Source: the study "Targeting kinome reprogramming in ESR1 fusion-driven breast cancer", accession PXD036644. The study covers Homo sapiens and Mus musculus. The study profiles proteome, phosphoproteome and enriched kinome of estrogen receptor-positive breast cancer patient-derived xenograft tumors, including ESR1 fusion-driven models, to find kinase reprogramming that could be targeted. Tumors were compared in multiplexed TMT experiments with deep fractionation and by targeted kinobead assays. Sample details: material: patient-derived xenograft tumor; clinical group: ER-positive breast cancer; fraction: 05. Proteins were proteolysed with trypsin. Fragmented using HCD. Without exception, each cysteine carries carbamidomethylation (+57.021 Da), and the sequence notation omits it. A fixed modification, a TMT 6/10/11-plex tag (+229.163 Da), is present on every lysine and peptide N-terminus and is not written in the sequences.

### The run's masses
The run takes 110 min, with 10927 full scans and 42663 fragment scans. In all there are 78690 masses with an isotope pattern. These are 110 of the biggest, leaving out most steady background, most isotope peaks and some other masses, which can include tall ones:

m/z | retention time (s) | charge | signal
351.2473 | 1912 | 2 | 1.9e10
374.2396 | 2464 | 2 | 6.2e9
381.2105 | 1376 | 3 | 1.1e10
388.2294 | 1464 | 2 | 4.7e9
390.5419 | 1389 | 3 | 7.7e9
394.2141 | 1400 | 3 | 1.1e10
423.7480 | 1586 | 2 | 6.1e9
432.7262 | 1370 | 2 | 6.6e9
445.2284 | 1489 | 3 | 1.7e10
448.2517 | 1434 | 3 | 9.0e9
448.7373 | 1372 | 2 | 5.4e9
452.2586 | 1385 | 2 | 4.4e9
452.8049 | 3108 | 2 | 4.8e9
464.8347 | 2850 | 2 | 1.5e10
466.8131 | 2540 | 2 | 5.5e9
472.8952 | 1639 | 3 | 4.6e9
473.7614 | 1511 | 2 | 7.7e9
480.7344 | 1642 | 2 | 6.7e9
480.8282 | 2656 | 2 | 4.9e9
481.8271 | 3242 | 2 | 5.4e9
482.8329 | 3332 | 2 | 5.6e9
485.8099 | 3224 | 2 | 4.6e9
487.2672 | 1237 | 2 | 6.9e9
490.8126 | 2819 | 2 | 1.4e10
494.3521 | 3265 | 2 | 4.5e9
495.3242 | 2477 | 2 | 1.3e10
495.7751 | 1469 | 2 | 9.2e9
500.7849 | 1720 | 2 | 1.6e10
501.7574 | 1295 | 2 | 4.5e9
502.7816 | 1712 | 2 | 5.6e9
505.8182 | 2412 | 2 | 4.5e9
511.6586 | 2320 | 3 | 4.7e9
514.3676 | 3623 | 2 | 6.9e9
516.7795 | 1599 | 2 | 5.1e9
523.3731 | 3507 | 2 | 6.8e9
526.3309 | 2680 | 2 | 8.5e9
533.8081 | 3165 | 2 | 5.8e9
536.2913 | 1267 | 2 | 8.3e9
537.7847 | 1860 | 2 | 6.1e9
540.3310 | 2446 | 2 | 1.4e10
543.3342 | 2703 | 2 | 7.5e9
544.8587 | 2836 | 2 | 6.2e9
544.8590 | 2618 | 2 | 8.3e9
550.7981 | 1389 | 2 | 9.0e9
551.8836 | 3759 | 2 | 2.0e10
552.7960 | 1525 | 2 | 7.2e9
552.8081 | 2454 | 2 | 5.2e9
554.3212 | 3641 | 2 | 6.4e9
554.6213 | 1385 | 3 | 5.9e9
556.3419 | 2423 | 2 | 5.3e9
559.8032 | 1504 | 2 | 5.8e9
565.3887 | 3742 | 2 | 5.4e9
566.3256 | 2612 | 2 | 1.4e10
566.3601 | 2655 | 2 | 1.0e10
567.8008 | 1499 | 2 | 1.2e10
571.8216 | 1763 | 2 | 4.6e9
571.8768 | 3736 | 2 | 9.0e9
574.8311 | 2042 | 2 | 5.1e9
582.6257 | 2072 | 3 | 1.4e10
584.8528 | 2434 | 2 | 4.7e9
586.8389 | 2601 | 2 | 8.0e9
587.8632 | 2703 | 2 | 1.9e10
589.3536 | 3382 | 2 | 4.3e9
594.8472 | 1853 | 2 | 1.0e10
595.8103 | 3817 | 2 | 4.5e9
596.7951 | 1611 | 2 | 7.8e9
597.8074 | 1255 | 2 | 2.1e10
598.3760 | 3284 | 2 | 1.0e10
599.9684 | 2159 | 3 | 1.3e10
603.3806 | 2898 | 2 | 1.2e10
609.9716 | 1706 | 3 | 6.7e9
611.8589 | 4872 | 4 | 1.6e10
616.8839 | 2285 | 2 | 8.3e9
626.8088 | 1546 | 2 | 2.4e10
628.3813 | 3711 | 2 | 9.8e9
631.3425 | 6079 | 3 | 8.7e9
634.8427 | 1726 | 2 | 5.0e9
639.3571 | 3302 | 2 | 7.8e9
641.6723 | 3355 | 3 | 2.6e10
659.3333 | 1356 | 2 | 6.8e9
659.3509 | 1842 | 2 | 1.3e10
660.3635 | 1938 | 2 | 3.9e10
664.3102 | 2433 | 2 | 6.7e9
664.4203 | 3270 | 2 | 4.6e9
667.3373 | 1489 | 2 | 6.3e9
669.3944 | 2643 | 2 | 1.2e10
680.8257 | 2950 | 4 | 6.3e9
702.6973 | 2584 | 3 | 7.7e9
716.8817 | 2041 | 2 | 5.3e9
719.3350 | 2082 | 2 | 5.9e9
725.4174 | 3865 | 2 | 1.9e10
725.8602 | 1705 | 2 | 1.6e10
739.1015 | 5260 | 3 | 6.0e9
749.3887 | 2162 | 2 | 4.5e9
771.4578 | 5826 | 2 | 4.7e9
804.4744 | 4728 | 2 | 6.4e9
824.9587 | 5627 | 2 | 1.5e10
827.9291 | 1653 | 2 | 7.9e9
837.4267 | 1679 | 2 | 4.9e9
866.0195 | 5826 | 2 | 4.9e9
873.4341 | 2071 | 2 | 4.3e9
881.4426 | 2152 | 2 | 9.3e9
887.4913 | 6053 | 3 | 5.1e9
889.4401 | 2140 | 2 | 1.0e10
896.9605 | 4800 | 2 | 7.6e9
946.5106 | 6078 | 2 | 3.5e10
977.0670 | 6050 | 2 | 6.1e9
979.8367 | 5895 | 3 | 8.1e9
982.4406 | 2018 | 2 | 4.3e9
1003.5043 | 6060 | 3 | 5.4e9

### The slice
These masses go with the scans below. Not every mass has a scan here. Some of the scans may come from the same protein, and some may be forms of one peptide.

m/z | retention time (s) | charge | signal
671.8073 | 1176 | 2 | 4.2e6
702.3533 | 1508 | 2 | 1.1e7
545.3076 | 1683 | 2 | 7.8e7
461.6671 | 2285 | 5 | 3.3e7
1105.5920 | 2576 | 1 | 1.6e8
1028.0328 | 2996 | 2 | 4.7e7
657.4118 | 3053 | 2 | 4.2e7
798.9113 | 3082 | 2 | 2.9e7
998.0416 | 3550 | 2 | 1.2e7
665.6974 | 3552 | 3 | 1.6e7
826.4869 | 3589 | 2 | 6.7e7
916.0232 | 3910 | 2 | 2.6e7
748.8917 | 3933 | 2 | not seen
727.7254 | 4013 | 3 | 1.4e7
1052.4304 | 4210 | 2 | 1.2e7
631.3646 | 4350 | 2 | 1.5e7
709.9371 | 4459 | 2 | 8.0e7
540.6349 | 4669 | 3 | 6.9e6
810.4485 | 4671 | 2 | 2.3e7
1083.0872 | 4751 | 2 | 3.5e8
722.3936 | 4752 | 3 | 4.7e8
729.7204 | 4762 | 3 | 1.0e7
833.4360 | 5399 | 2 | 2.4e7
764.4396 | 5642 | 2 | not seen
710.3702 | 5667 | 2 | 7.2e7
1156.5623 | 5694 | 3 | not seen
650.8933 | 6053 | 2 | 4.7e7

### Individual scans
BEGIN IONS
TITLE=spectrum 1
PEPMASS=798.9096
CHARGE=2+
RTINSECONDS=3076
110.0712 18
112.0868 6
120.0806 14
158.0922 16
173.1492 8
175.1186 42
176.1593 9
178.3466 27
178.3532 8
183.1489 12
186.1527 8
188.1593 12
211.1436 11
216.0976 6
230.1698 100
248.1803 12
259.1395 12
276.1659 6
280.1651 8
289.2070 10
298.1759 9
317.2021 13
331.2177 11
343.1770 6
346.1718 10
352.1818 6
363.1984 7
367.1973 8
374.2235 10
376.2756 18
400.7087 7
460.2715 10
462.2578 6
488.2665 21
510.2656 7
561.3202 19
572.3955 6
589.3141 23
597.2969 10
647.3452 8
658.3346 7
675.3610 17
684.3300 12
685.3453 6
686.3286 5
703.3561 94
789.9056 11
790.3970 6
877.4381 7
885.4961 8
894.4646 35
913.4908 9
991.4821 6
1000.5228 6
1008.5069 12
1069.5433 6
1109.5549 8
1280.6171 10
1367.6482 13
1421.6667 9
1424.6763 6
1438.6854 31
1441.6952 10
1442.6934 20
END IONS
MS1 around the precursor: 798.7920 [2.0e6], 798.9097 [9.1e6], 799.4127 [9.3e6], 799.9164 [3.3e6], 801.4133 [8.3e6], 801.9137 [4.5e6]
Annotation: 175.1186 is y1 +R, 276.1659 is y2 +T, 363.1984 is y3 +S, 510.2656 is y4 +F, 597.2969 is y5 +S, 684.3300 is y6 +S, 894.4646 is y8 +PL, 1008.5069 is y9 +N, 1109.5549 is y10 +T, 1280.6171 is y12 +GN, 317.2021 is b1 +S, 374.2235 is b2 +G, 488.2665 is b3 +N, 589.3141 is b4 +T, 703.3561 is b5 +N, 913.4908 is b7 +PL, 1000.5228 is b8 +S, 158.0922 is y1-NH3, 259.1395 is y2-NH3, 346.1718 is y3-NH3, 877.4381 is y8-NH3, 991.4821 is y9-NH3, 685.3453 is b5-H2O, 686.3286 is b5-NH3, 1069.5433 is b9-H2O, 289.2070 is a1, 460.2715 is a3, 561.3202 is a4, 675.3610 is a5, 885.4961 is a7, 789.9056 is p-H2O++, 790.3970 is p-NH3++, 183.1489 is PL-CO internal, 211.1436 is PL internal, 216.0976 is NT internal, 280.1651 is PLS-H2O internal, 298.1759 is PLS internal, 112.0868 is R-NH3 immonium, 120.0806 is F immonium, 230.1698 is tag ion
Putative IDs:
* SGNTNPLSSFSTR (99%)
Protein: Proto-oncogene c-Rel (REL, Q04864)

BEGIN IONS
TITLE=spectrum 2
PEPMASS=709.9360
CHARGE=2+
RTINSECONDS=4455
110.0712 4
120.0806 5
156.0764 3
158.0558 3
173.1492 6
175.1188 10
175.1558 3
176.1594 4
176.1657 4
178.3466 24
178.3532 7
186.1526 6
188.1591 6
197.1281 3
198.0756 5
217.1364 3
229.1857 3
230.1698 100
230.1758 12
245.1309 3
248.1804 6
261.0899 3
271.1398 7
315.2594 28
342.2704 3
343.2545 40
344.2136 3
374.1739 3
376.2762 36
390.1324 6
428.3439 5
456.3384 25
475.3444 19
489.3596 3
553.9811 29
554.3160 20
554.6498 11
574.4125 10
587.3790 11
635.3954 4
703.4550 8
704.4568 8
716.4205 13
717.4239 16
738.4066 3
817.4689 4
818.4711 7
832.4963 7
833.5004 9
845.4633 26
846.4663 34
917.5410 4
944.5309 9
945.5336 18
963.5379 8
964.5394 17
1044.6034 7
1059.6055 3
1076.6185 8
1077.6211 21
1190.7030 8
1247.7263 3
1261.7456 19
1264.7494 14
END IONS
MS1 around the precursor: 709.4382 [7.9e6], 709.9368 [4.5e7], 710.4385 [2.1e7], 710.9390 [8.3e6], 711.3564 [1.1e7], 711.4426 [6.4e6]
Annotation: 376.2762 is y1 +K, 475.3444 is y2 +V, 574.4125 is y3 +V, 703.4550 is y4 +E, 832.4963 is y5 +E, 963.5379 is y6 +M, 1076.6185 is y7 +I, 343.2545 is b1 +I, 456.3384 is b2 +I, 587.3790 is b3 +M, 716.4205 is b4 +E, 845.4633 is b5 +E, 944.5309 is b6 +V, 945.5336 is y6-H2O, 315.2594 is a1, 428.3439 is a2, 817.4689 is a5, 374.1739 is IME internal, 390.1324 is MEE internal, 230.1698 is tag ion
Putative IDs:
* IIMEEVVK (99%)
Protein: Envoplakin (EVPL, Q92817)

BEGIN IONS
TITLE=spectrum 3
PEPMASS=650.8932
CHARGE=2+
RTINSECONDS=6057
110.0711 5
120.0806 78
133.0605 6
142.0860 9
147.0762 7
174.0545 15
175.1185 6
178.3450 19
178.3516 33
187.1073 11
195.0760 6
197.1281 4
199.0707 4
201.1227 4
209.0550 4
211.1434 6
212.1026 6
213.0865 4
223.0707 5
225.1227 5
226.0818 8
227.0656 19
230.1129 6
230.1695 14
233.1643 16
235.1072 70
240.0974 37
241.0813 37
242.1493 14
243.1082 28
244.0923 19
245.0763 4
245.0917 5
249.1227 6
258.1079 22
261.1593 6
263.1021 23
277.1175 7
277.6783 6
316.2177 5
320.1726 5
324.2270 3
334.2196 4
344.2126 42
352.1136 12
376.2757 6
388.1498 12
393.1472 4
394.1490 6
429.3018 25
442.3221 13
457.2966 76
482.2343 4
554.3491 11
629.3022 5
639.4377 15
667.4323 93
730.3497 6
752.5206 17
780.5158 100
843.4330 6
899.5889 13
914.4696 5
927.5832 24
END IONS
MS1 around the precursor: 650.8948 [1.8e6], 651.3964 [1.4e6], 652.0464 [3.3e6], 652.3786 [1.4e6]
Annotation: 133.0605 is y1 +N, 344.2126 is b1 +N, 457.2966 is b2 +I, 554.3491 is b3 +P, 667.4323 is b4 +L, 780.5158 is b5 +L, 927.5832 is b6 +F, 243.1082 is y2-H2O, 244.0923 is y2-NH3, 316.2177 is a1, 429.3018 is a2, 639.4377 is a4, 752.5206 is a5, 899.5889 is a6, 211.1434 is IP internal, 233.1643 is LF-CO internal, 242.1493 is LQ internal, 261.1593 is LF internal, 324.2270 is IPL internal, 120.0806 is F immonium, 230.1695 is tag ion
Putative IDs:
* NIPLLFLQN (99%)
Protein: Methylcrotonoyl-CoA carboxylase beta chain, mitochondrial (MCCC2, Q9HCC0)

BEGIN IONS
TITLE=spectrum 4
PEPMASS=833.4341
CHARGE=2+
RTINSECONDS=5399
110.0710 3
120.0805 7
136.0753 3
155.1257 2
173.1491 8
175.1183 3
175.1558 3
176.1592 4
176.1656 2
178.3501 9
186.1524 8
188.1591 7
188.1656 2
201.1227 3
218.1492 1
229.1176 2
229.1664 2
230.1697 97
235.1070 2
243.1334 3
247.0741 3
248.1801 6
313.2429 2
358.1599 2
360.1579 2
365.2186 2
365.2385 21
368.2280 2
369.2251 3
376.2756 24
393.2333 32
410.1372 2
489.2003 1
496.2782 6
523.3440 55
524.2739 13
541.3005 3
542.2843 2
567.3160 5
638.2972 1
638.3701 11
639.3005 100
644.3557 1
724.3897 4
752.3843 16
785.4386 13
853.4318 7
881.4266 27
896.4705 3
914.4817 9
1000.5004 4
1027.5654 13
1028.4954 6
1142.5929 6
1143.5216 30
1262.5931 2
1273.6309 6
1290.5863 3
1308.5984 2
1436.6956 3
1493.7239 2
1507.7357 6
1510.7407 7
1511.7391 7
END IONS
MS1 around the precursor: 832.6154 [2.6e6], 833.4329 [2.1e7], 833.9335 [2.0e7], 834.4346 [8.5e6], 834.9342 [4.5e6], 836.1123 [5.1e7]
Annotation: 376.2756 is y1 +K, 523.3440 is y2 +F, 638.3701 is y3 +D, 785.4386 is y4 +F, 914.4817 is y5 +E, 1027.5654 is y6 +I, 1142.5929 is y7 +D, 1273.6309 is y8 +M, 393.2333 is b1 +Y, 524.2739 is b2 +M, 639.3005 is b3 +D, 752.3843 is b4 +I, 881.4266 is b5 +E, 1028.4954 is b6 +F, 1143.5216 is b7 +D, 1290.5863 is b8 +F, 896.4705 is y5-H2O, 365.2385 is a1, 496.2782 is a2, 724.3897 is a4, 853.4318 is a5, 1000.5004 is a6, 1262.5931 is a8, 201.1227 is DI-CO internal, 229.1176 is DI internal, 243.1334 is IE internal, 247.0741 is MD internal, 358.1599 is DIE internal, 360.1579 is MDI internal, 489.2003 is MDIE internal, 120.0805 is F immonium, 136.0753 is Y immonium, 230.1697 is tag ion
Putative IDs:
* YMDIEFDFK (99%)
Protein: Unconventional myosin-Ia (MYO1A, Q9UBC5) (or a close relative)

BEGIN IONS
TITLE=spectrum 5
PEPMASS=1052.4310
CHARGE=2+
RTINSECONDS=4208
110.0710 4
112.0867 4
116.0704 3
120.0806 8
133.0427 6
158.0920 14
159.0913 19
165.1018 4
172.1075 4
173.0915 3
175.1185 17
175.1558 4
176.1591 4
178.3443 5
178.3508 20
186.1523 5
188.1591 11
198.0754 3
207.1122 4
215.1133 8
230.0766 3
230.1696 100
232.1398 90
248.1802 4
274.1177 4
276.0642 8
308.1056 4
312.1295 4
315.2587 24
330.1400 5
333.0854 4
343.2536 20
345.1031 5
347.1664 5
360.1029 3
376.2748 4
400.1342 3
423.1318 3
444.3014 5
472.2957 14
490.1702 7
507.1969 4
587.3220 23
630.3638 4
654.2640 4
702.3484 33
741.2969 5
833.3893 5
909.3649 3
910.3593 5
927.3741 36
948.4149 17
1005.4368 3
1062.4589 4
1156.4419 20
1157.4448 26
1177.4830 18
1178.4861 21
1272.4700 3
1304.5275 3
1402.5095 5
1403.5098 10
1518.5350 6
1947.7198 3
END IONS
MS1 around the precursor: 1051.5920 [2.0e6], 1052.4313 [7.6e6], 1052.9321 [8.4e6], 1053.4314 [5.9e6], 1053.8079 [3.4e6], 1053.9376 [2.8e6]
Annotation: 175.1185 is y1 +R, 232.1398 is y2 +G, 347.1664 is y3 +D, 507.1969 is y4 +C, 654.2640 is y5 +F, 741.2969 is y6 +S, 927.3741 is y7 +W, 1156.4419 is y10 +GGD, 1402.5095 is y12 +MD, 343.2536 is b1 +I, 472.2957 is b2 +E, 587.3220 is b3 +D, 702.3484 is b4 +D, 833.3893 is b5 +M, 948.4149 is b6 +D, 1005.4368 is b7 +G, 1062.4589 is b8 +G, 1177.4830 is b9 +D, 158.0920 is y1-NH3, 215.1133 is y2-NH3, 330.1400 is y3-NH3, 490.1702 is y4-NH3, 909.3649 is y7-H2O, 315.2587 is a1, 444.3014 is a2, 230.0766 is DGG internal, 274.1177 is WS internal, 276.0642 is CD internal, 308.1056 is FC internal, 333.0854 is CDG internal, 345.1031 is DGGD internal, 360.1029 is EDD internal, 423.1318 is FCD internal, 112.0867 is R-NH3 immonium, 120.0806 is F immonium, 133.0427 is C(cam) immonium, 159.0913 is W immonium, 230.1696 is tag ion, 1157.4448 is y10 iso1, 1178.4861 is b9 iso1
Putative IDs:
* IEDDMDGGDWSFCDGR (99%)
Protein: Integrin alpha-6 (ITGA6, P23229)

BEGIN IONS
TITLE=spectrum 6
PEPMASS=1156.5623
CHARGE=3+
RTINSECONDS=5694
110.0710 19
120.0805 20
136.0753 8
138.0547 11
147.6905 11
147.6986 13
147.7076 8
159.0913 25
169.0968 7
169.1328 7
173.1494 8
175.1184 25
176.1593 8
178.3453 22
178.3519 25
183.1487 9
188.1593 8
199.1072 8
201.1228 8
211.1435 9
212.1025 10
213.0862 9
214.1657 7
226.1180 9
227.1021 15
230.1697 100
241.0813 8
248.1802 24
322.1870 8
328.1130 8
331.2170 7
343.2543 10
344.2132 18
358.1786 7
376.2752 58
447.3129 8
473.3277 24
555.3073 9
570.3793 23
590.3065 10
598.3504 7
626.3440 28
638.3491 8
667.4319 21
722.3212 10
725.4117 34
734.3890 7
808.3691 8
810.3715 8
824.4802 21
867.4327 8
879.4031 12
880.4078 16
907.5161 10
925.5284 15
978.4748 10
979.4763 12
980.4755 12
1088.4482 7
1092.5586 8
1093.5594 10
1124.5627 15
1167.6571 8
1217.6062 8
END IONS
Annotation: 175.1184 is y1 +R, 344.2132 is b1 +N, 555.3073 is b3 +PN, 626.3440 is b4 +A, 725.4117 is b5 +V, 824.4802 is b6 +V, 925.5284 is b7 +T, 1167.6571 is b9 +LE, 1217.6062 is y12-CH4SO, 907.5161 is b7-H2O, 598.3504 is a4, 120.0805 is F immonium, 159.0913 is W immonium, 230.1697 is tag ion
Putative IDs:
* NPNAVVTLENWQFEEWGSQVTVVSSDM(ox)R (90%)
Protein: Protein arginine N-methyltransferase 5 (PRMT5, O14744)

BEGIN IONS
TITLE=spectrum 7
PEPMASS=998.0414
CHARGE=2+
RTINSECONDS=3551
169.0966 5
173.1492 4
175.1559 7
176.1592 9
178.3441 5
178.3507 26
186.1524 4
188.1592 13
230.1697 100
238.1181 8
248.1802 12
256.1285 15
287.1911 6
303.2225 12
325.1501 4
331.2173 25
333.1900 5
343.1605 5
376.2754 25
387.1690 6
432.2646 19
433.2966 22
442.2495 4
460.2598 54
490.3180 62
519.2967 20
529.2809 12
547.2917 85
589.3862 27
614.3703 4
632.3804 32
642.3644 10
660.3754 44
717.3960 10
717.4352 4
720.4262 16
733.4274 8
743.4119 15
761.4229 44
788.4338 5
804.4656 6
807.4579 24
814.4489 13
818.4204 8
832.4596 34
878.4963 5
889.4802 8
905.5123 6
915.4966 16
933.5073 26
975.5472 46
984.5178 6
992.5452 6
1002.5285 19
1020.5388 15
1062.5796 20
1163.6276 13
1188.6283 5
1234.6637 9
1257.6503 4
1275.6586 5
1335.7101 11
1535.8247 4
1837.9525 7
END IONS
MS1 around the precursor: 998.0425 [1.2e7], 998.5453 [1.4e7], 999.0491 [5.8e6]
Annotation: 376.2754 is y1 +K, 433.2966 is y2 +G, 490.3180 is y3 +G, 589.3862 is y4 +V, 720.4262 is y5 +M, 807.4579 is y6 +S, 878.4963 is y7 +A, 975.5472 is y8 +P, 1062.5796 is y9 +S, 1163.6276 is y10 +T, 1234.6637 is y11 +A, 1335.7101 is y12 +T, 1535.8247 is y14 +SI, 331.2173 is b1 +T, 460.2598 is b2 +E, 547.2917 is b3 +S, 660.3754 is b4 +I, 761.4229 is b5 +T, 832.4596 is b6 +A, 933.5073 is b7 +T, 1020.5388 is b8 +S, 1188.6283 is b10 +PA, 1275.6586 is b11 +S, 442.2495 is b2-H2O, 529.2809 is b3-H2O, 642.3644 is b4-H2O, 743.4119 is b5-H2O, 814.4489 is b6-H2O, 915.4966 is b7-H2O, 1002.5285 is b8-H2O, 1257.6503 is b11-H2O, 303.2225 is a1, 432.2646 is a2, 519.2967 is a3, 632.3804 is a4, 733.4274 is a5, 804.4656 is a6, 905.5123 is a7, 992.5452 is a8, 169.0966 is PA internal, 238.1181 is SPA-H2O internal, 256.1285 is SPA internal, 343.1605 is SPAS internal, 387.1690 is PASM internal, 230.1697 is tag ion
Putative IDs:
* TESITATSPASMVGGK (99%)
Protein: Insulin receptor substrate 1 (IRS1, P35568)

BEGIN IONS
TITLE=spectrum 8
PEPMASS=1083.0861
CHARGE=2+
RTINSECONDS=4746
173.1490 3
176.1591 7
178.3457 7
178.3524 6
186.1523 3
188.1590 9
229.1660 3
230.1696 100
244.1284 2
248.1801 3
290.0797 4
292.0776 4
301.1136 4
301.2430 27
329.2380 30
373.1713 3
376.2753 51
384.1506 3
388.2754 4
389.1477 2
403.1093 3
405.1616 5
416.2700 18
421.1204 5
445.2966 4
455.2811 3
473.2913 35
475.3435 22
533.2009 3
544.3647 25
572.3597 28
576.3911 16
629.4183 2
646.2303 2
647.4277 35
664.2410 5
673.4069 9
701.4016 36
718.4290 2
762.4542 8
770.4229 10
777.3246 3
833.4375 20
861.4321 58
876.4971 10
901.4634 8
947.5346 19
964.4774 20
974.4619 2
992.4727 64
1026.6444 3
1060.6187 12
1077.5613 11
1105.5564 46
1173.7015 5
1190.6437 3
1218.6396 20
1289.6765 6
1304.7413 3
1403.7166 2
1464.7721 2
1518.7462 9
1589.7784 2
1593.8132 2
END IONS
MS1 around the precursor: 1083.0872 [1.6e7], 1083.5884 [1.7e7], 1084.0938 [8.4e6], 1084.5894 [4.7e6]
Annotation: 376.2753 is y1 +K, 475.3435 is y2 +V, 576.3911 is y3 +T, 647.4277 is y4 +A, 762.4542 is y5 +D, 876.4971 is y6 +N, 947.5346 is y7 +A, 1060.6187 is y8 +I, 1173.7015 is y9 +I, 1304.7413 is y10 +M, 1464.7721 is y11 +C, 1593.8132 is y12 +E, 329.2380 is b1 +V, 416.2700 is b2 +S, 473.2913 is b3 +G, 572.3597 is b4 +V, 701.4016 is b5 +E, 861.4321 is b6 +C, 992.4727 is b7 +M, 1105.5564 is b8 +I, 1218.6396 is b9 +I, 1289.6765 is b10 +A, 1403.7166 is b11 +N, 1518.7462 is b12 +D, 1589.7784 is b13 +A, 629.4183 is y4-H2O, 455.2811 is b3-H2O, 974.4619 is b7-H2O, 301.2430 is a1, 388.2754 is a2, 445.2966 is a3, 544.3647 is a4, 673.4069 is a5, 833.4375 is a6, 964.4774 is a7, 1077.5613 is a8, 1190.6437 is a9, 244.1284 is SGV internal, 290.0797 is EC internal, 292.0776 is CM internal, 301.1136 is AND internal, 373.1713 is SGVE internal, 389.1477 is VEC internal, 403.1093 is ECM-H2O internal, 405.1616 is CMI internal, 421.1204 is ECM internal, 230.1696 is tag ion
Putative IDs:
* VSGVECMIIANDATVK (99%)
Protein: Methylcrotonoyl-CoA carboxylase beta chain, mitochondrial (MCCC2, Q9HCC0)

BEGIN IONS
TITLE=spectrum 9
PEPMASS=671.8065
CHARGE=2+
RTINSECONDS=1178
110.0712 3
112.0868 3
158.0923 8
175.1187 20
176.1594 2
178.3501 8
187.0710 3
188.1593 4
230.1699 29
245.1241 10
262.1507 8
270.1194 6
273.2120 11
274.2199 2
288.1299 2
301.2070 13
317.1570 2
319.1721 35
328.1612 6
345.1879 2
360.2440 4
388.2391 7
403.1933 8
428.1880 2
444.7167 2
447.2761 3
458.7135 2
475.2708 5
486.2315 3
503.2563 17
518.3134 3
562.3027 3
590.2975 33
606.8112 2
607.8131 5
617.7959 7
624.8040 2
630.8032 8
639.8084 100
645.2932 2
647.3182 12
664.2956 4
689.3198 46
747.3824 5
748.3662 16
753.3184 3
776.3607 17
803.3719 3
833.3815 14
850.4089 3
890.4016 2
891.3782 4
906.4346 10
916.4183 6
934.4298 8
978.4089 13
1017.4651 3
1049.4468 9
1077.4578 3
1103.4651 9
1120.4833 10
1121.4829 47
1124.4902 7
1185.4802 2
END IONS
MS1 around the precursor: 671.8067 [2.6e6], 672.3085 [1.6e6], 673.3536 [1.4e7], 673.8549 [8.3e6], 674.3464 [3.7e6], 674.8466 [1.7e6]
Annotation: 175.1187 is y1 +R, 262.1507 is y2 +S, 753.3184 is y7, 301.2070 is b1 +A, 388.2391 is b2 +S, 475.2708 is b3 +S, 590.2975 is b4 +D, 647.3182 is b5 +G, 776.3607 is b6 +E, 833.3815 is b7 +G, 934.4298 is b8 +T, 158.0923 is y1-NH3, 245.1241 is y2-NH3, 345.1879 is y3-CH4SO, 503.2563 is y5-CH4SO, 689.3198 is y7-CH4SO, 891.3782 is y9-CH4SO, 978.4089 is y10-CH4SO, 916.4183 is b8-H2O, 1017.4651 is b9-CH4SO, 273.2120 is a1, 360.2440 is a2, 447.2761 is a3, 562.3027 is a4, 748.3662 is a6, 906.4346 is a8, 639.8084 is p-CH4SO++, 112.0868 is R-NH3 immonium, 230.1699 is tag ion
Putative IDs:
* ASSDGEGTM(ox)SR (99%)
Protein: Insulin receptor substrate 1 (IRS1, P35568)

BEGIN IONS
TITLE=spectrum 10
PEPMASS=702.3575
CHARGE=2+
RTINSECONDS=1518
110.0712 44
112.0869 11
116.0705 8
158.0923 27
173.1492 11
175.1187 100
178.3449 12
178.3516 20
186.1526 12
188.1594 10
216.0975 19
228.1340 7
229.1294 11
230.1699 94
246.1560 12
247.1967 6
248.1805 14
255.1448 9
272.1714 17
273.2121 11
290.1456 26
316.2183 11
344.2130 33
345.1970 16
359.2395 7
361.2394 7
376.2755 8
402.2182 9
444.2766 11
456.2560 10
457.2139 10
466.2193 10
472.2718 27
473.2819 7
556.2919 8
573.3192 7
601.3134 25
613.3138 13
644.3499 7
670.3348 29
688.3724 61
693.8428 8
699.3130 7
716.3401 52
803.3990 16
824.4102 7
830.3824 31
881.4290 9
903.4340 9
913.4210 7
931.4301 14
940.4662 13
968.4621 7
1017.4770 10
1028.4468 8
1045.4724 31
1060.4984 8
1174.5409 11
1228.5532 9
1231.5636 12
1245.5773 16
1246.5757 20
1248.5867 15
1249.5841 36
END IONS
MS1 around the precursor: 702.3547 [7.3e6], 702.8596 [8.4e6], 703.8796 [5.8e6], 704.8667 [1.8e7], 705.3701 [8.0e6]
Annotation: 175.1187 is y1 +R, 246.1560 is y2 +A, 359.2395 is y3 +L, 473.2819 is y4 +N, 688.3724 is y6 +NT, 803.3990 is y7 +D, 1060.4984 is y9 +QE, 344.2130 is b1 +N, 472.2718 is b2 +Q, 601.3134 is b3 +E, 716.3401 is b4 +D, 830.3824 is b5 +N, 931.4301 is b6 +T, 1045.4724 is b7 +N, 158.0923 is y1-NH3, 229.1294 is y2-NH3, 456.2560 is y4-NH3, 699.3130 is b4-NH3, 913.4210 is b6-H2O, 1028.4468 is b7-NH3, 316.2183 is a1, 444.2766 is a2, 573.3192 is a3, 903.4340 is a6, 1017.4770 is a7, 693.8428 is p-NH3++, 216.0975 is NT internal, 228.1340 is NL internal, 112.0869 is R-NH3 immonium, 230.1699 is tag ion
Putative IDs:
* NQEDNTNLAR (99%)
Protein: Protein arginine N-methyltransferase 5 (PRMT5, O14744)

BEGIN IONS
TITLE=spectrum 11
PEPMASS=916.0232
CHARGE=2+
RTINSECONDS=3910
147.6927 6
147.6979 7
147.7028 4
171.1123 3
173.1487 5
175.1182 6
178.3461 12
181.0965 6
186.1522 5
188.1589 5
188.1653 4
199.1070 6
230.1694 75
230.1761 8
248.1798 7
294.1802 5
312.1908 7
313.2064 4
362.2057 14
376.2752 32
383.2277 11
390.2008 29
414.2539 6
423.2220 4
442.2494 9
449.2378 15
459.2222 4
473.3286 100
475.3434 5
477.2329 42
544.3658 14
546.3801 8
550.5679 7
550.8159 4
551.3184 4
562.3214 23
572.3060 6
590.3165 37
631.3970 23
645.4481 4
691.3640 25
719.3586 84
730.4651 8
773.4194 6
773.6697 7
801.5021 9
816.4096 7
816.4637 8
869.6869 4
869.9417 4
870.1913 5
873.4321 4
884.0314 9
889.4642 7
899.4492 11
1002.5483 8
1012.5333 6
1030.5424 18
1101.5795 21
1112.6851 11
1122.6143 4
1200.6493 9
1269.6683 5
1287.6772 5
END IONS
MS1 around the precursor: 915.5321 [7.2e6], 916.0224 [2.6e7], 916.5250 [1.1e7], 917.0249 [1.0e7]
Annotation: 376.2752 is y1 +K, 473.3286 is y2 +P, 544.3658 is y3 +A, 631.3970 is y4 +S, 730.4651 is y5 +V, 801.5021 is y6 +A, 1112.6851 is y9 +PTL, 390.2008 is b1 +C, 477.2329 is b2 +S, 590.3165 is b3 +L, 719.3586 is b4 +E, 816.4096 is b5 +P, 1030.5424 is b7 +TL, 1101.5795 is b8 +A, 1200.6493 is b9 +V, 1287.6772 is b10 +S, 459.2222 is b2-H2O, 572.3060 is b3-H2O, 899.4492 is b6-H2O, 1012.5333 is b7-H2O, 1269.6683 is b10-H2O, 362.2057 is a1, 449.2378 is a2, 562.3214 is a3, 691.3640 is a4, 1002.5483 is a7, 171.1123 is AV internal, 181.0965 is PT-H2O internal, 199.1070 is PT internal, 294.1802 is PTL-H2O internal, 312.1908 is PTL internal, 383.2277 is PTLA internal, 230.1694 is tag ion
Putative IDs:
* CSLEPTLAVSAPK (99%)
Protein: Envoplakin (EVPL, Q92817)

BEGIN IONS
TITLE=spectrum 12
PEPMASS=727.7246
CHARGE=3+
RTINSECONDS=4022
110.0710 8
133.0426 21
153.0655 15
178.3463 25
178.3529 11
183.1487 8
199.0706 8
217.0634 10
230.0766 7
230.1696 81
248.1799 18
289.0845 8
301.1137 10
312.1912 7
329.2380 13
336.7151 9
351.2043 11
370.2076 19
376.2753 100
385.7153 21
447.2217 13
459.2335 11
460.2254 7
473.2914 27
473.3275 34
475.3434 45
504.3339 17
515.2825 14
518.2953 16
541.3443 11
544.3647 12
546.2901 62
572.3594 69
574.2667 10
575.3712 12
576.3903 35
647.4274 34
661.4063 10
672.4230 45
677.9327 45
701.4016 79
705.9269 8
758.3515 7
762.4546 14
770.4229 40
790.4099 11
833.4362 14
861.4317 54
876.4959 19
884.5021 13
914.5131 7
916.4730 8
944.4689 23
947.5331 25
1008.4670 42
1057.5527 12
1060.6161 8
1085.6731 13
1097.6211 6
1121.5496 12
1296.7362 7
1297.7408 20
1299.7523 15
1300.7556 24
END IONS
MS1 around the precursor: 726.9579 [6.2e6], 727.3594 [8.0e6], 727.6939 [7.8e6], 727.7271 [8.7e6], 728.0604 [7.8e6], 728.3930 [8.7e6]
Compared with scan 8, this peptide measures about 15.99 Da heavier. The peaks in common include that scan's y1, y2, y3, y4, y5, y6, y7 and y8. Shifted by that mass: scan 8's b7 to 1008.4670, b8 to 1121.5496.
Annotation: 376.2753 is y1 +K, 475.3434 is y2 +V, 576.3903 is y3 +T, 647.4274 is y4 +A, 762.4546 is y5 +D, 876.4959 is y6 +N, 947.5331 is y7 +A, 1060.6161 is y8 +I, 329.2380 is b1 +V, 473.2914 is b3 +SG, 572.3594 is b4 +V, 701.4016 is b5 +E, 861.4317 is b6 +C, 1008.4670 is b7 +M(ox), 1121.5496 is b8 +I, 944.4689 is b7-CH4SO, 1057.5527 is b8-CH4SO, 544.3647 is a4, 833.4362 is a6, 230.0766 is ND internal, 301.1137 is AND internal, 133.0426 is C(cam) immonium, 230.1696 is tag ion
Putative IDs:
* VSGVECM(ox)IIANDATVK (99%)
Protein: Methylcrotonoyl-CoA carboxylase beta chain, mitochondrial (MCCC2, Q9HCC0)

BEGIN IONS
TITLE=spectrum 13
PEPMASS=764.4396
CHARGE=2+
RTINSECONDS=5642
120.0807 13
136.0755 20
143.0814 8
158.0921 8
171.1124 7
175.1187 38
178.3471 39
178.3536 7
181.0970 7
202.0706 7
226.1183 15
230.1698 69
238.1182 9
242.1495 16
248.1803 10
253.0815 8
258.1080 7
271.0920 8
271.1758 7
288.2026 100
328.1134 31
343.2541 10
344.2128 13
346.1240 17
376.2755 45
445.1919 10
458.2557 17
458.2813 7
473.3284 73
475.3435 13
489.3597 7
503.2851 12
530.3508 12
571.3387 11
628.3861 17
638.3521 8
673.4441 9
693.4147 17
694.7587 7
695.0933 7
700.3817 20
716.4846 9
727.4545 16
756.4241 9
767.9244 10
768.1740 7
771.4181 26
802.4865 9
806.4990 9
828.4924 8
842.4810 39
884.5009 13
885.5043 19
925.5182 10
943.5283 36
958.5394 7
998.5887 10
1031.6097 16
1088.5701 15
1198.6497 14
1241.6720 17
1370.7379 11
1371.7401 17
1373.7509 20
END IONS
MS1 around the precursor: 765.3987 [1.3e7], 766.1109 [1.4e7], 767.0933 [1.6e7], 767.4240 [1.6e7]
Annotation: 175.1187 is y1 +R, 288.2026 is y2 +L, 828.4924 is y7, 344.2128 is b1 +N, 458.2557 is b2 +N, 571.3387 is b3 +L, 700.3817 is b4 +E, 771.4181 is b5 +A, 884.5009 is b6 +L, 158.0921 is y1-NH3, 271.1758 is y2-NH3, 230.1698 is tag ion
Putative IDs:
* NNLEALLQDLR (99%)
Protein: Serine/threonine-protein kinase VRK3 (VRK3, Q8IV63)

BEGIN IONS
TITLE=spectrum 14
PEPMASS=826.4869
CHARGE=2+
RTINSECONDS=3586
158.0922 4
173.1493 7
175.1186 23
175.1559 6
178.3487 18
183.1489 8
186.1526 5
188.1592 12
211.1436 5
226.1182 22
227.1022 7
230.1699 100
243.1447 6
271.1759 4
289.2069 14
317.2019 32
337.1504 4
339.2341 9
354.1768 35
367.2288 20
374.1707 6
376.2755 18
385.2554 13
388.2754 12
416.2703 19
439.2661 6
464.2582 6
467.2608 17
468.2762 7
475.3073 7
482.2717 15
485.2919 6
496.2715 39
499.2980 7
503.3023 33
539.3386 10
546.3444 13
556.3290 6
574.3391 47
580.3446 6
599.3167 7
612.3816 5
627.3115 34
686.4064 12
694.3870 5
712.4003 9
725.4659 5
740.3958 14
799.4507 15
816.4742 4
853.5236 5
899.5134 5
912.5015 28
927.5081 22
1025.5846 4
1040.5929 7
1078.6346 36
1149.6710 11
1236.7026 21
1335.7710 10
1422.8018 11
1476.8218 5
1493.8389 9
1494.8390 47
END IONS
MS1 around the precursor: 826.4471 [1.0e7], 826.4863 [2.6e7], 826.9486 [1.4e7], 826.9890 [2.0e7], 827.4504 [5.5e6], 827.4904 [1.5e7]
Annotation: 175.1186 is y1 +R, 385.2554 is y3 +PI, 499.2980 is y4 +N, 612.3816 is y5 +I, 725.4659 is y6 +I, 853.5236 is y7 +Q, 1078.6346 is y9 +PQ, 1149.6710 is y10 +A, 1236.7026 is y11 +S, 1335.7710 is y12 +V, 317.2019 is b1 +S, 416.2703 is b2 +V, 503.3023 is b3 +S, 574.3391 is b4 +A, 799.4507 is b6 +PQ, 927.5081 is b7 +Q, 1040.5929 is b8 +I, 158.0922 is y1-NH3, 271.1759 is y2-NH3, 482.2717 is y4-NH3, 485.2919 is b3-H2O, 556.3290 is b4-H2O, 289.2069 is a1, 388.2754 is a2, 475.3073 is a3, 546.3444 is a4, 899.5134 is a7, 354.1768 is PQQ internal, 467.2608 is PQQI internal, 580.3446 is PQQII internal, 694.3870 is PQQIIN internal, 230.1699 is tag ion
Putative IDs:
* SVSAPQQIINPIR (99%)
Protein: Insulin receptor substrate 1 (IRS1, P35568)
Probably co-isolated: HEMLPEFYK (2+, m/z 826.45): 376.2755 is y1, 496.2715 is b2, 539.3386 is y2, 627.3115 is b3, 686.4064 is y3, 740.3958 is b4, 912.5015 is y5, 1025.5846 is y6

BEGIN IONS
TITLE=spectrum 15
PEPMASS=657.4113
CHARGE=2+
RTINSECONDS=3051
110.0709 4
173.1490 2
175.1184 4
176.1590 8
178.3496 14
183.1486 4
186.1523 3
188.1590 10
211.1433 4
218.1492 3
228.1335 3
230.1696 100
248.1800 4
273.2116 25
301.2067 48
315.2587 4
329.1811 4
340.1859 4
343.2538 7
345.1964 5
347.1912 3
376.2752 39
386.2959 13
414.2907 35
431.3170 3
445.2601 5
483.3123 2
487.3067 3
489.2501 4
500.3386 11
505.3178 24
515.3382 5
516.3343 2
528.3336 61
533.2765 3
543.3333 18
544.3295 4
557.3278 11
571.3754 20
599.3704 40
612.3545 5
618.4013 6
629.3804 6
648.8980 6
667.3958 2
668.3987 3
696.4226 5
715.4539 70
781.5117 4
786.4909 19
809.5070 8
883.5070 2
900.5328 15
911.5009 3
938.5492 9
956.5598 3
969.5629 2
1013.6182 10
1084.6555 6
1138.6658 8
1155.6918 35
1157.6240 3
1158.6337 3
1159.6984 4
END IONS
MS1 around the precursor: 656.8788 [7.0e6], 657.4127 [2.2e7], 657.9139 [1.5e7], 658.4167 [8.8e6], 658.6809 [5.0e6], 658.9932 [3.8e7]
Annotation: 376.2752 is y1 +K, 505.3178 is y2 +E, 618.4013 is y3 +I, 715.4539 is y4 +P, 786.4909 is y5 +A, 900.5328 is y6 +N, 1013.6182 is y7 +L, 301.2067 is b1 +A, 414.2907 is b2 +L, 528.3336 is b3 +N, 599.3704 is b4 +A, 696.4226 is b5 +P, 809.5070 is b6 +I, 938.5492 is b7 +E, 487.3067 is y2-H2O, 883.5070 is y6-NH3, 273.2116 is a1, 386.2959 is a2, 500.3386 is a3, 571.3754 is a4, 781.5117 is a6, 648.8980 is p-NH3++, 183.1486 is PI-CO internal, 211.1433 is PI internal, 228.1335 is LN internal, 340.1859 is PIE internal, 230.1696 is tag ion
Putative IDs:
* ALNAPIEK (99%)
Protein: Methylcrotonoyl-CoA carboxylase beta chain, mitochondrial (MCCC2, Q9HCC0)

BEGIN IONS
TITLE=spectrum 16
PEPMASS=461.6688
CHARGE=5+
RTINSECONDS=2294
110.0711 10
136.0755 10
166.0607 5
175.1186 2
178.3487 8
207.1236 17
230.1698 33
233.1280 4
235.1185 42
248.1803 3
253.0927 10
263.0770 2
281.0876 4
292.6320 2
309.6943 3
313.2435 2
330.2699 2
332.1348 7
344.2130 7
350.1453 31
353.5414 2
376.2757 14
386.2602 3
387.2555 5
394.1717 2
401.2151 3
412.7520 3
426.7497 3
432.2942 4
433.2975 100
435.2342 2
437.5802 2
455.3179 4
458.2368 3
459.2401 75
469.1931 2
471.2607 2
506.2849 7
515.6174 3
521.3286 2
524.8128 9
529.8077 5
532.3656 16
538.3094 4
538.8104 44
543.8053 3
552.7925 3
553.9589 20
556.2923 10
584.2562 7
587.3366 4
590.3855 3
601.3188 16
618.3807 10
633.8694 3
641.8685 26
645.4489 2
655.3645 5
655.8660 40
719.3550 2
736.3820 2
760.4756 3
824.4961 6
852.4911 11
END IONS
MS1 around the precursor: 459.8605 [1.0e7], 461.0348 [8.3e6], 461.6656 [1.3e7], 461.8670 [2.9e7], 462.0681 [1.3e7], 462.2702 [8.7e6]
Annotation: 376.2757 is y1 +K, 433.2975 is y2 +G, 532.3656 is y3 +V, 645.4489 is y4 +L, 760.4756 is y5 +D, 344.2130 is b1 +N, 459.2401 is b2 +D, 556.2923 is b3 +P, 719.3550 is b4 +Y, 538.8104 is b5++ +K, 587.3366 is b6++ +P, 655.8660 is b7++ +H, 437.5802 is b7+++, 515.6174 is b9+++ +PH, 553.9589 is b10+++ +D, 529.8077 is b5-H2O++, 207.1236 is PH-CO internal, 235.1185 is PH internal, 253.0927 is HD internal, 350.1453 is PHD internal, 455.3179 is KP internal, 521.3286 is YK internal, 584.2562 is PHPHD internal, 618.3807 is PYK internal, 852.4911 is PYKPH internal, 110.0711 is H immonium, 136.0755 is Y immonium, 230.1698 is tag ion
Putative IDs:
* NDPYKPHPHDLVGK (90%)
Protein: Proto-oncogene c-Rel (REL, Q04864)

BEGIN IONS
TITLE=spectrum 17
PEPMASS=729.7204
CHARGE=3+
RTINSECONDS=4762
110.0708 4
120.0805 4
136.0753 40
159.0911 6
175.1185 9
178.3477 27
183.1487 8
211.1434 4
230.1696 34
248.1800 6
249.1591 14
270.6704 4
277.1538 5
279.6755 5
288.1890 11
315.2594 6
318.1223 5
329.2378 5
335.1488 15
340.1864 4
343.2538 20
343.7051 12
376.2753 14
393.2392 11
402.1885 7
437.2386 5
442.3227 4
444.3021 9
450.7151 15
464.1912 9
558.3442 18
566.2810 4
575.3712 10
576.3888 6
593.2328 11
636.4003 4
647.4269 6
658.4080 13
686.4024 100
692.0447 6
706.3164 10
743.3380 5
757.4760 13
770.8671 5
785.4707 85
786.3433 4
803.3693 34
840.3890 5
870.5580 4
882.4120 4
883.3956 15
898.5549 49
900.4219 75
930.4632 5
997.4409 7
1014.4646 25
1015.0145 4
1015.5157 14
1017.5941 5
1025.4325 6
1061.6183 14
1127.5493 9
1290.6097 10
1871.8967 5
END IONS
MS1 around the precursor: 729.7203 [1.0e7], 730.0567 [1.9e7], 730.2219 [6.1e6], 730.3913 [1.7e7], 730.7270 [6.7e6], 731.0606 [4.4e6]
Annotation: 376.2753 is y1 +K, 576.3888 is y3 +TV, 647.4269 is y4 +A, 329.2378 is b1 +V, 1014.4646 is b7, 1127.5493 is b8 +I, 230.1696 is tag ion
Putative IDs:
* VSGVECMIIANDATVK plus a sodium ion in place of a proton (+21.982 Da), site not determined (40%)
* something else (60%)
Protein: Methylcrotonoyl-CoA carboxylase beta chain, mitochondrial (MCCC2, Q9HCC0), if the peptide is right

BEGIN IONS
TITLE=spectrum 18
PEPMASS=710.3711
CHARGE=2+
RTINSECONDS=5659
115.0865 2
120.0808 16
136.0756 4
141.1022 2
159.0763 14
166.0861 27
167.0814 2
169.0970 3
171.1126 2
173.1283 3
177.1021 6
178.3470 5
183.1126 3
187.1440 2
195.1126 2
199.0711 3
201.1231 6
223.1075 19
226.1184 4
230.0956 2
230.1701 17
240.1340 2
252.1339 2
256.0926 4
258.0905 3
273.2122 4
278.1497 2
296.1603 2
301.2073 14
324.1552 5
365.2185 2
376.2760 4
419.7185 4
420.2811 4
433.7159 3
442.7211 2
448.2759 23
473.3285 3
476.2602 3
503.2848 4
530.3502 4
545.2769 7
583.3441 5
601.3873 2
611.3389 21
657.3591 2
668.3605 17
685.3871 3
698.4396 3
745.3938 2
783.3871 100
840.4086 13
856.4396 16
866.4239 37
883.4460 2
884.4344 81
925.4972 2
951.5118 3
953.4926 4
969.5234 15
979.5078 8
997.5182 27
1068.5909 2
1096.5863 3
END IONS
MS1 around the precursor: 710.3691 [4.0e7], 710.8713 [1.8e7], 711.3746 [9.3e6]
Annotation: 166.0861 is y1 +F, 223.1075 is y2 +G, 324.1552 is y3 +T, 301.2073 is b1 +A, 448.2759 is b2 +F, 611.3389 is b3 +Y, 668.3605 is b4 +G, 783.3871 is b5 +D, 884.4344 is b6 +T, 997.5182 is b7 +L, 1096.5863 is b8 +V, 866.4239 is b6-H2O, 979.5078 is b7-H2O, 273.2122 is a1, 420.2811 is a2, 583.3441 is a3, 856.4396 is a6, 969.5234 is a7, 1068.5909 is a8, 159.0763 is TG internal, 173.1283 is VT-CO internal, 183.1126 is VT-H2O internal, 201.1231 is VT internal, 120.0808 is F immonium, 136.0756 is Y immonium, 230.1701 is tag ion
Putative IDs:
* AFYGDTLVTGF (99%)
Protein: Methylcrotonoyl-CoA carboxylase beta chain, mitochondrial (MCCC2, Q9HCC0)

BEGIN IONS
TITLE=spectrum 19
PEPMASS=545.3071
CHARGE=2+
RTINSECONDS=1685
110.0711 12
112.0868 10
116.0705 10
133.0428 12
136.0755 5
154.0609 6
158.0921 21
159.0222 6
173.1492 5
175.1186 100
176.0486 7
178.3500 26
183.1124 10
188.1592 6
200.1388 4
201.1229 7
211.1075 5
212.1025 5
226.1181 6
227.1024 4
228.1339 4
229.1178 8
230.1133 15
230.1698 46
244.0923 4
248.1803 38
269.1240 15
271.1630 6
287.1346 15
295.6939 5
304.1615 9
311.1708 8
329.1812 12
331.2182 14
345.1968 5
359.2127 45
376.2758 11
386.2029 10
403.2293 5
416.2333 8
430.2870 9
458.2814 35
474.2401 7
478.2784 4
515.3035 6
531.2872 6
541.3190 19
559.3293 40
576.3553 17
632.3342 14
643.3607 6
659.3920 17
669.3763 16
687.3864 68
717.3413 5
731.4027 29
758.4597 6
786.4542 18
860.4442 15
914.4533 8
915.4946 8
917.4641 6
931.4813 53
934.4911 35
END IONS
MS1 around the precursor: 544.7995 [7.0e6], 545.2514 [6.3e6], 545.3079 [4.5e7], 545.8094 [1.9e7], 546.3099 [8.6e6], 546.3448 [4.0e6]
Annotation: 175.1186 is y1 +R, 304.1615 is y2 +E, 403.2293 is y3 +V, 531.2872 is y4 +Q, 632.3342 is y5 +T, 731.4027 is y6 +V, 359.2127 is b1 +E, 458.2814 is b2 +V, 559.3293 is b3 +T, 687.3864 is b4 +Q, 786.4542 is b5 +V, 915.4946 is b6 +E, 158.0921 is y1-NH3, 287.1346 is y2-NH3, 386.2029 is y3-NH3, 541.3190 is b3-H2O, 669.3763 is b4-H2O, 331.2182 is a1, 430.2870 is a2, 659.3920 is a4, 758.4597 is a5, 183.1124 is VT-H2O internal, 200.1388 is QV-CO internal, 201.1229 is VT internal, 211.1075 is VE-H2O internal, 212.1025 is TQ-H2O internal, 228.1339 is QV internal, 229.1178 is VE internal, 230.1133 is TQ internal, 311.1708 is VTQ-H2O internal, 329.1812 is VTQ internal, 112.0868 is R-NH3 immonium, 230.1698 is tag ion
Putative IDs:
* EVTQVER (99%)
Protein: Envoplakin (EVPL, Q92817)

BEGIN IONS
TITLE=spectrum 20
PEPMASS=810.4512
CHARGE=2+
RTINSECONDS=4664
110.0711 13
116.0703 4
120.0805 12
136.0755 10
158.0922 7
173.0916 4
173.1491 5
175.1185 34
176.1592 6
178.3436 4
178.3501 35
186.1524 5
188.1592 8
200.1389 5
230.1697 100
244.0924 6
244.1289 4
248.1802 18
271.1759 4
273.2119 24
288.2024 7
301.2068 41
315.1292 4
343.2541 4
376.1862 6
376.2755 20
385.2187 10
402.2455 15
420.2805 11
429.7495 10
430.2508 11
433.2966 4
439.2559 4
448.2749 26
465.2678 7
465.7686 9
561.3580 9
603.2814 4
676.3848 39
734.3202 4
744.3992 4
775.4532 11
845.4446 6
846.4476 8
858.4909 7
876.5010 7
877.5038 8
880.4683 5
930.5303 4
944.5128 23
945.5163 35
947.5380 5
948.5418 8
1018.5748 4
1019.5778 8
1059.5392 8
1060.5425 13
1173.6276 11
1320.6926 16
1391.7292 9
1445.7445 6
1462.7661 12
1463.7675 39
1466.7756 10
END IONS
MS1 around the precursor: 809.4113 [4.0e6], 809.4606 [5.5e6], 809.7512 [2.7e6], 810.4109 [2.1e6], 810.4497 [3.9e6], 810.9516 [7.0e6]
Annotation: 175.1185 is y1 +R, 288.2024 is y2 +I, 402.2455 is y3 +N, 744.3992 is y7, 845.4446 is y8 +T, 944.5128 is y9 +V, 1059.5392 is y10 +D, 301.2068 is b1 +A, 448.2749 is b2 +F, 561.3580 is b3 +I, 676.3848 is b4 +D, 775.4532 is b5 +V, 876.5010 is b6 +T, 947.5380 is b7 +A, 1018.5748 is b8 +A, 158.0922 is y1-NH3, 271.1759 is y2-NH3, 385.2187 is y3-NH3, 858.4909 is b6-H2O, 273.2119 is a1, 420.2805 is a2, 244.1289 is TAA internal, 315.1292 is AEN internal, 376.1862 is FID internal, 120.0805 is F immonium, 230.1697 is tag ion
Putative IDs:
* AFIDVTAAAENIR (99%)
Protein: Integrin alpha-6 (ITGA6, P23229)

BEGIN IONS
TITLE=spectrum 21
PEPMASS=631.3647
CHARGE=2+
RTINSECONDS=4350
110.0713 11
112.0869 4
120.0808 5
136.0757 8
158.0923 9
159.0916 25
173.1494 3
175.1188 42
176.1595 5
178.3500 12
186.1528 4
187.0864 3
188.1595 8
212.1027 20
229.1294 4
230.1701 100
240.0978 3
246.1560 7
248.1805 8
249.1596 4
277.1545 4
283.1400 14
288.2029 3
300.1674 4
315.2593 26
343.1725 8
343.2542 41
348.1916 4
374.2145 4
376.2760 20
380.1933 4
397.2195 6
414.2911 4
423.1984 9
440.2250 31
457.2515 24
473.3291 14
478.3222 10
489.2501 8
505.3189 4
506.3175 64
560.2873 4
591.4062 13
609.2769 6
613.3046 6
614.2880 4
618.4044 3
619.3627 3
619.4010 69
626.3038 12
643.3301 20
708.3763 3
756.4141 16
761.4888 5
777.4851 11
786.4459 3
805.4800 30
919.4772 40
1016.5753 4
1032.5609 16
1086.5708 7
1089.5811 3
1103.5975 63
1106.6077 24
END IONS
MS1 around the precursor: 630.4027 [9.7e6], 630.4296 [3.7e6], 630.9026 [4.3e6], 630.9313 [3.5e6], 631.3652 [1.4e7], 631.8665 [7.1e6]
Annotation: 175.1188 is y1 +R, 246.1560 is y2 +A, 457.2515 is y4 +PN, 229.1294 is y4++, 643.3301 is y5 +W, 756.4141 is y6 +I, 919.4772 is y7 +Y, 343.2542 is b1 +L, 506.3175 is b2 +Y, 619.4010 is b3 +I, 805.4800 is b4 +W, 1016.5753 is b6 +PN, 158.0923 is y1-NH3, 343.1725 is y3-NH3, 440.2250 is y4-NH3, 626.3038 is y5-NH3, 315.2593 is a1, 478.3222 is a2, 591.4062 is a3, 777.4851 is a4, 212.1027 is PN internal, 249.1596 is YI-CO internal, 277.1545 is YI internal, 283.1400 is PNA internal, 560.2873 is YIWP internal, 112.0869 is R-NH3 immonium, 136.0757 is Y immonium, 159.0916 is W immonium, 230.1701 is tag ion
Putative IDs:
* LYIWPNAR (99%)
Protein: Methylcrotonoyl-CoA carboxylase beta chain, mitochondrial (MCCC2, Q9HCC0)

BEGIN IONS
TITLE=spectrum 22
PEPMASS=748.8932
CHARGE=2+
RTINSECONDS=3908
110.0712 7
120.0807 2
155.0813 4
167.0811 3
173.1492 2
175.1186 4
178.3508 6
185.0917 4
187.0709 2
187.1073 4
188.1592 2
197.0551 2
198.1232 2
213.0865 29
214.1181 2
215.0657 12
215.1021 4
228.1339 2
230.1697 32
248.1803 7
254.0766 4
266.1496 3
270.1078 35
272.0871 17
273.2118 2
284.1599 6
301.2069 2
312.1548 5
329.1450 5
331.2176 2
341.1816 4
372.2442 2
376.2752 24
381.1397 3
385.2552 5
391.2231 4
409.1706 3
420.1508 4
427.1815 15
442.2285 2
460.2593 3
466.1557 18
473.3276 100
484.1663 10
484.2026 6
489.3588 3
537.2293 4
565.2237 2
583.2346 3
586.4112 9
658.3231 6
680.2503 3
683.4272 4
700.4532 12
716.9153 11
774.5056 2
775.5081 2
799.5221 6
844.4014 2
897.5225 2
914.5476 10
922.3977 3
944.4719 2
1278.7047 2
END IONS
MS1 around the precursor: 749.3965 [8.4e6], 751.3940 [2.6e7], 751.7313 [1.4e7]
Annotation: none
Putative IDs: no reliable match

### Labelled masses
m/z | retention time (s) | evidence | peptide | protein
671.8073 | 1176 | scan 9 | ASSDGEGTM(ox)SR | IRS1
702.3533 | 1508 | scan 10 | NQEDNTNLAR | PRMT5
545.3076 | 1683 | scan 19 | EVTQVER | EVPL
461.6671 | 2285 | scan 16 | NDPYKPHPHDLVGK | REL
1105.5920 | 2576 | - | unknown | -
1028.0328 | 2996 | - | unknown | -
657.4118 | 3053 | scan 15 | ALNAPIEK | MCCC2
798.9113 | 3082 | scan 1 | SGNTNPLSSFSTR | REL
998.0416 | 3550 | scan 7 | TESITATSPASMVGGK | IRS1
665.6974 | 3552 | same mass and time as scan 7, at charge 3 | TESITATSPASMVGGK | IRS1
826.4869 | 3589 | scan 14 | SVSAPQQIINPIR | IRS1
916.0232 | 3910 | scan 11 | CSLEPTLAVSAPK | EVPL
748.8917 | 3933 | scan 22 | unknown | -
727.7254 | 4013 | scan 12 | VSGVECM(ox)IIANDATVK | MCCC2
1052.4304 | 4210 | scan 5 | IEDDMDGGDWSFCDGR | ITGA6
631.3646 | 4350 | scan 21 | LYIWPNAR | MCCC2
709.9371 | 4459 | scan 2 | IIMEEVVK | EVPL
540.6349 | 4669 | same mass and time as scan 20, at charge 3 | AFIDVTAAAENIR | ITGA6
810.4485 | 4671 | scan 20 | AFIDVTAAAENIR | ITGA6
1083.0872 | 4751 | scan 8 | VSGVECMIIANDATVK | MCCC2
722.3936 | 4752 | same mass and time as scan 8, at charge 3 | VSGVECMIIANDATVK | MCCC2
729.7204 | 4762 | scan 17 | VSGVECMIIANDATVK plus a sodium ion in place of a proton (+21.982 Da), site not determined (only a guess) | MCCC2, if the peptide is right
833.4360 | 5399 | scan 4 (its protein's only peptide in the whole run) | YMDIEFDFK | MYO1A (or a close relative) (rests on one peptide)
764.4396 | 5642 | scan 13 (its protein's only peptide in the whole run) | NNLEALLQDLR | VRK3 (rests on one peptide)
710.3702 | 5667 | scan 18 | AFYGDTLVTGF | MCCC2
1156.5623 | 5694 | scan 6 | NPNAVVTLENWQFEEWGSQVTVVSSDM(ox)R | PRMT5
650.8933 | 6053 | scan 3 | NIPLLFLQN | MCCC2

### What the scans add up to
- Scans 1 and 16: 2 peptides of Proto-oncogene c-Rel (REL, Q04864). These scans cover residues 69-82 and 422-434 of its 619 residues.
- Scans 2, 11 and 19: 3 peptides of Envoplakin (EVPL, Q92817). These scans cover residues 830-842, 1018-1024 and 1460-1467 of its 2033 residues.
- Scans 3, 8, 12, 15, 18 and 21: 5 peptides of Methylcrotonoyl-CoA carboxylase beta chain, mitochondrial (MCCC2, Q9HCC0). These scans cover residues 126-141, 349-359, 395-403, 462-469 and 548-555 of its 563 residues. Scan 17 may belong here too.
- Scans 5 and 20: 2 peptides of Integrin alpha-6 (ITGA6, P23229). These scans cover residues 163-178 and 1016-1028 of its 1130 residues.
- Scans 6 and 10: 2 peptides of Protein arginine N-methyltransferase 5 (PRMT5, O14744). These scans cover residues 127-136 and 394-421 of its 637 residues.
- Scans 7, 9 and 14: 3 peptides of Insulin receptor substrate 1 (IRS1, P35568). These scans cover residues 305-320, 328-338 and 639-651 of its 1242 residues.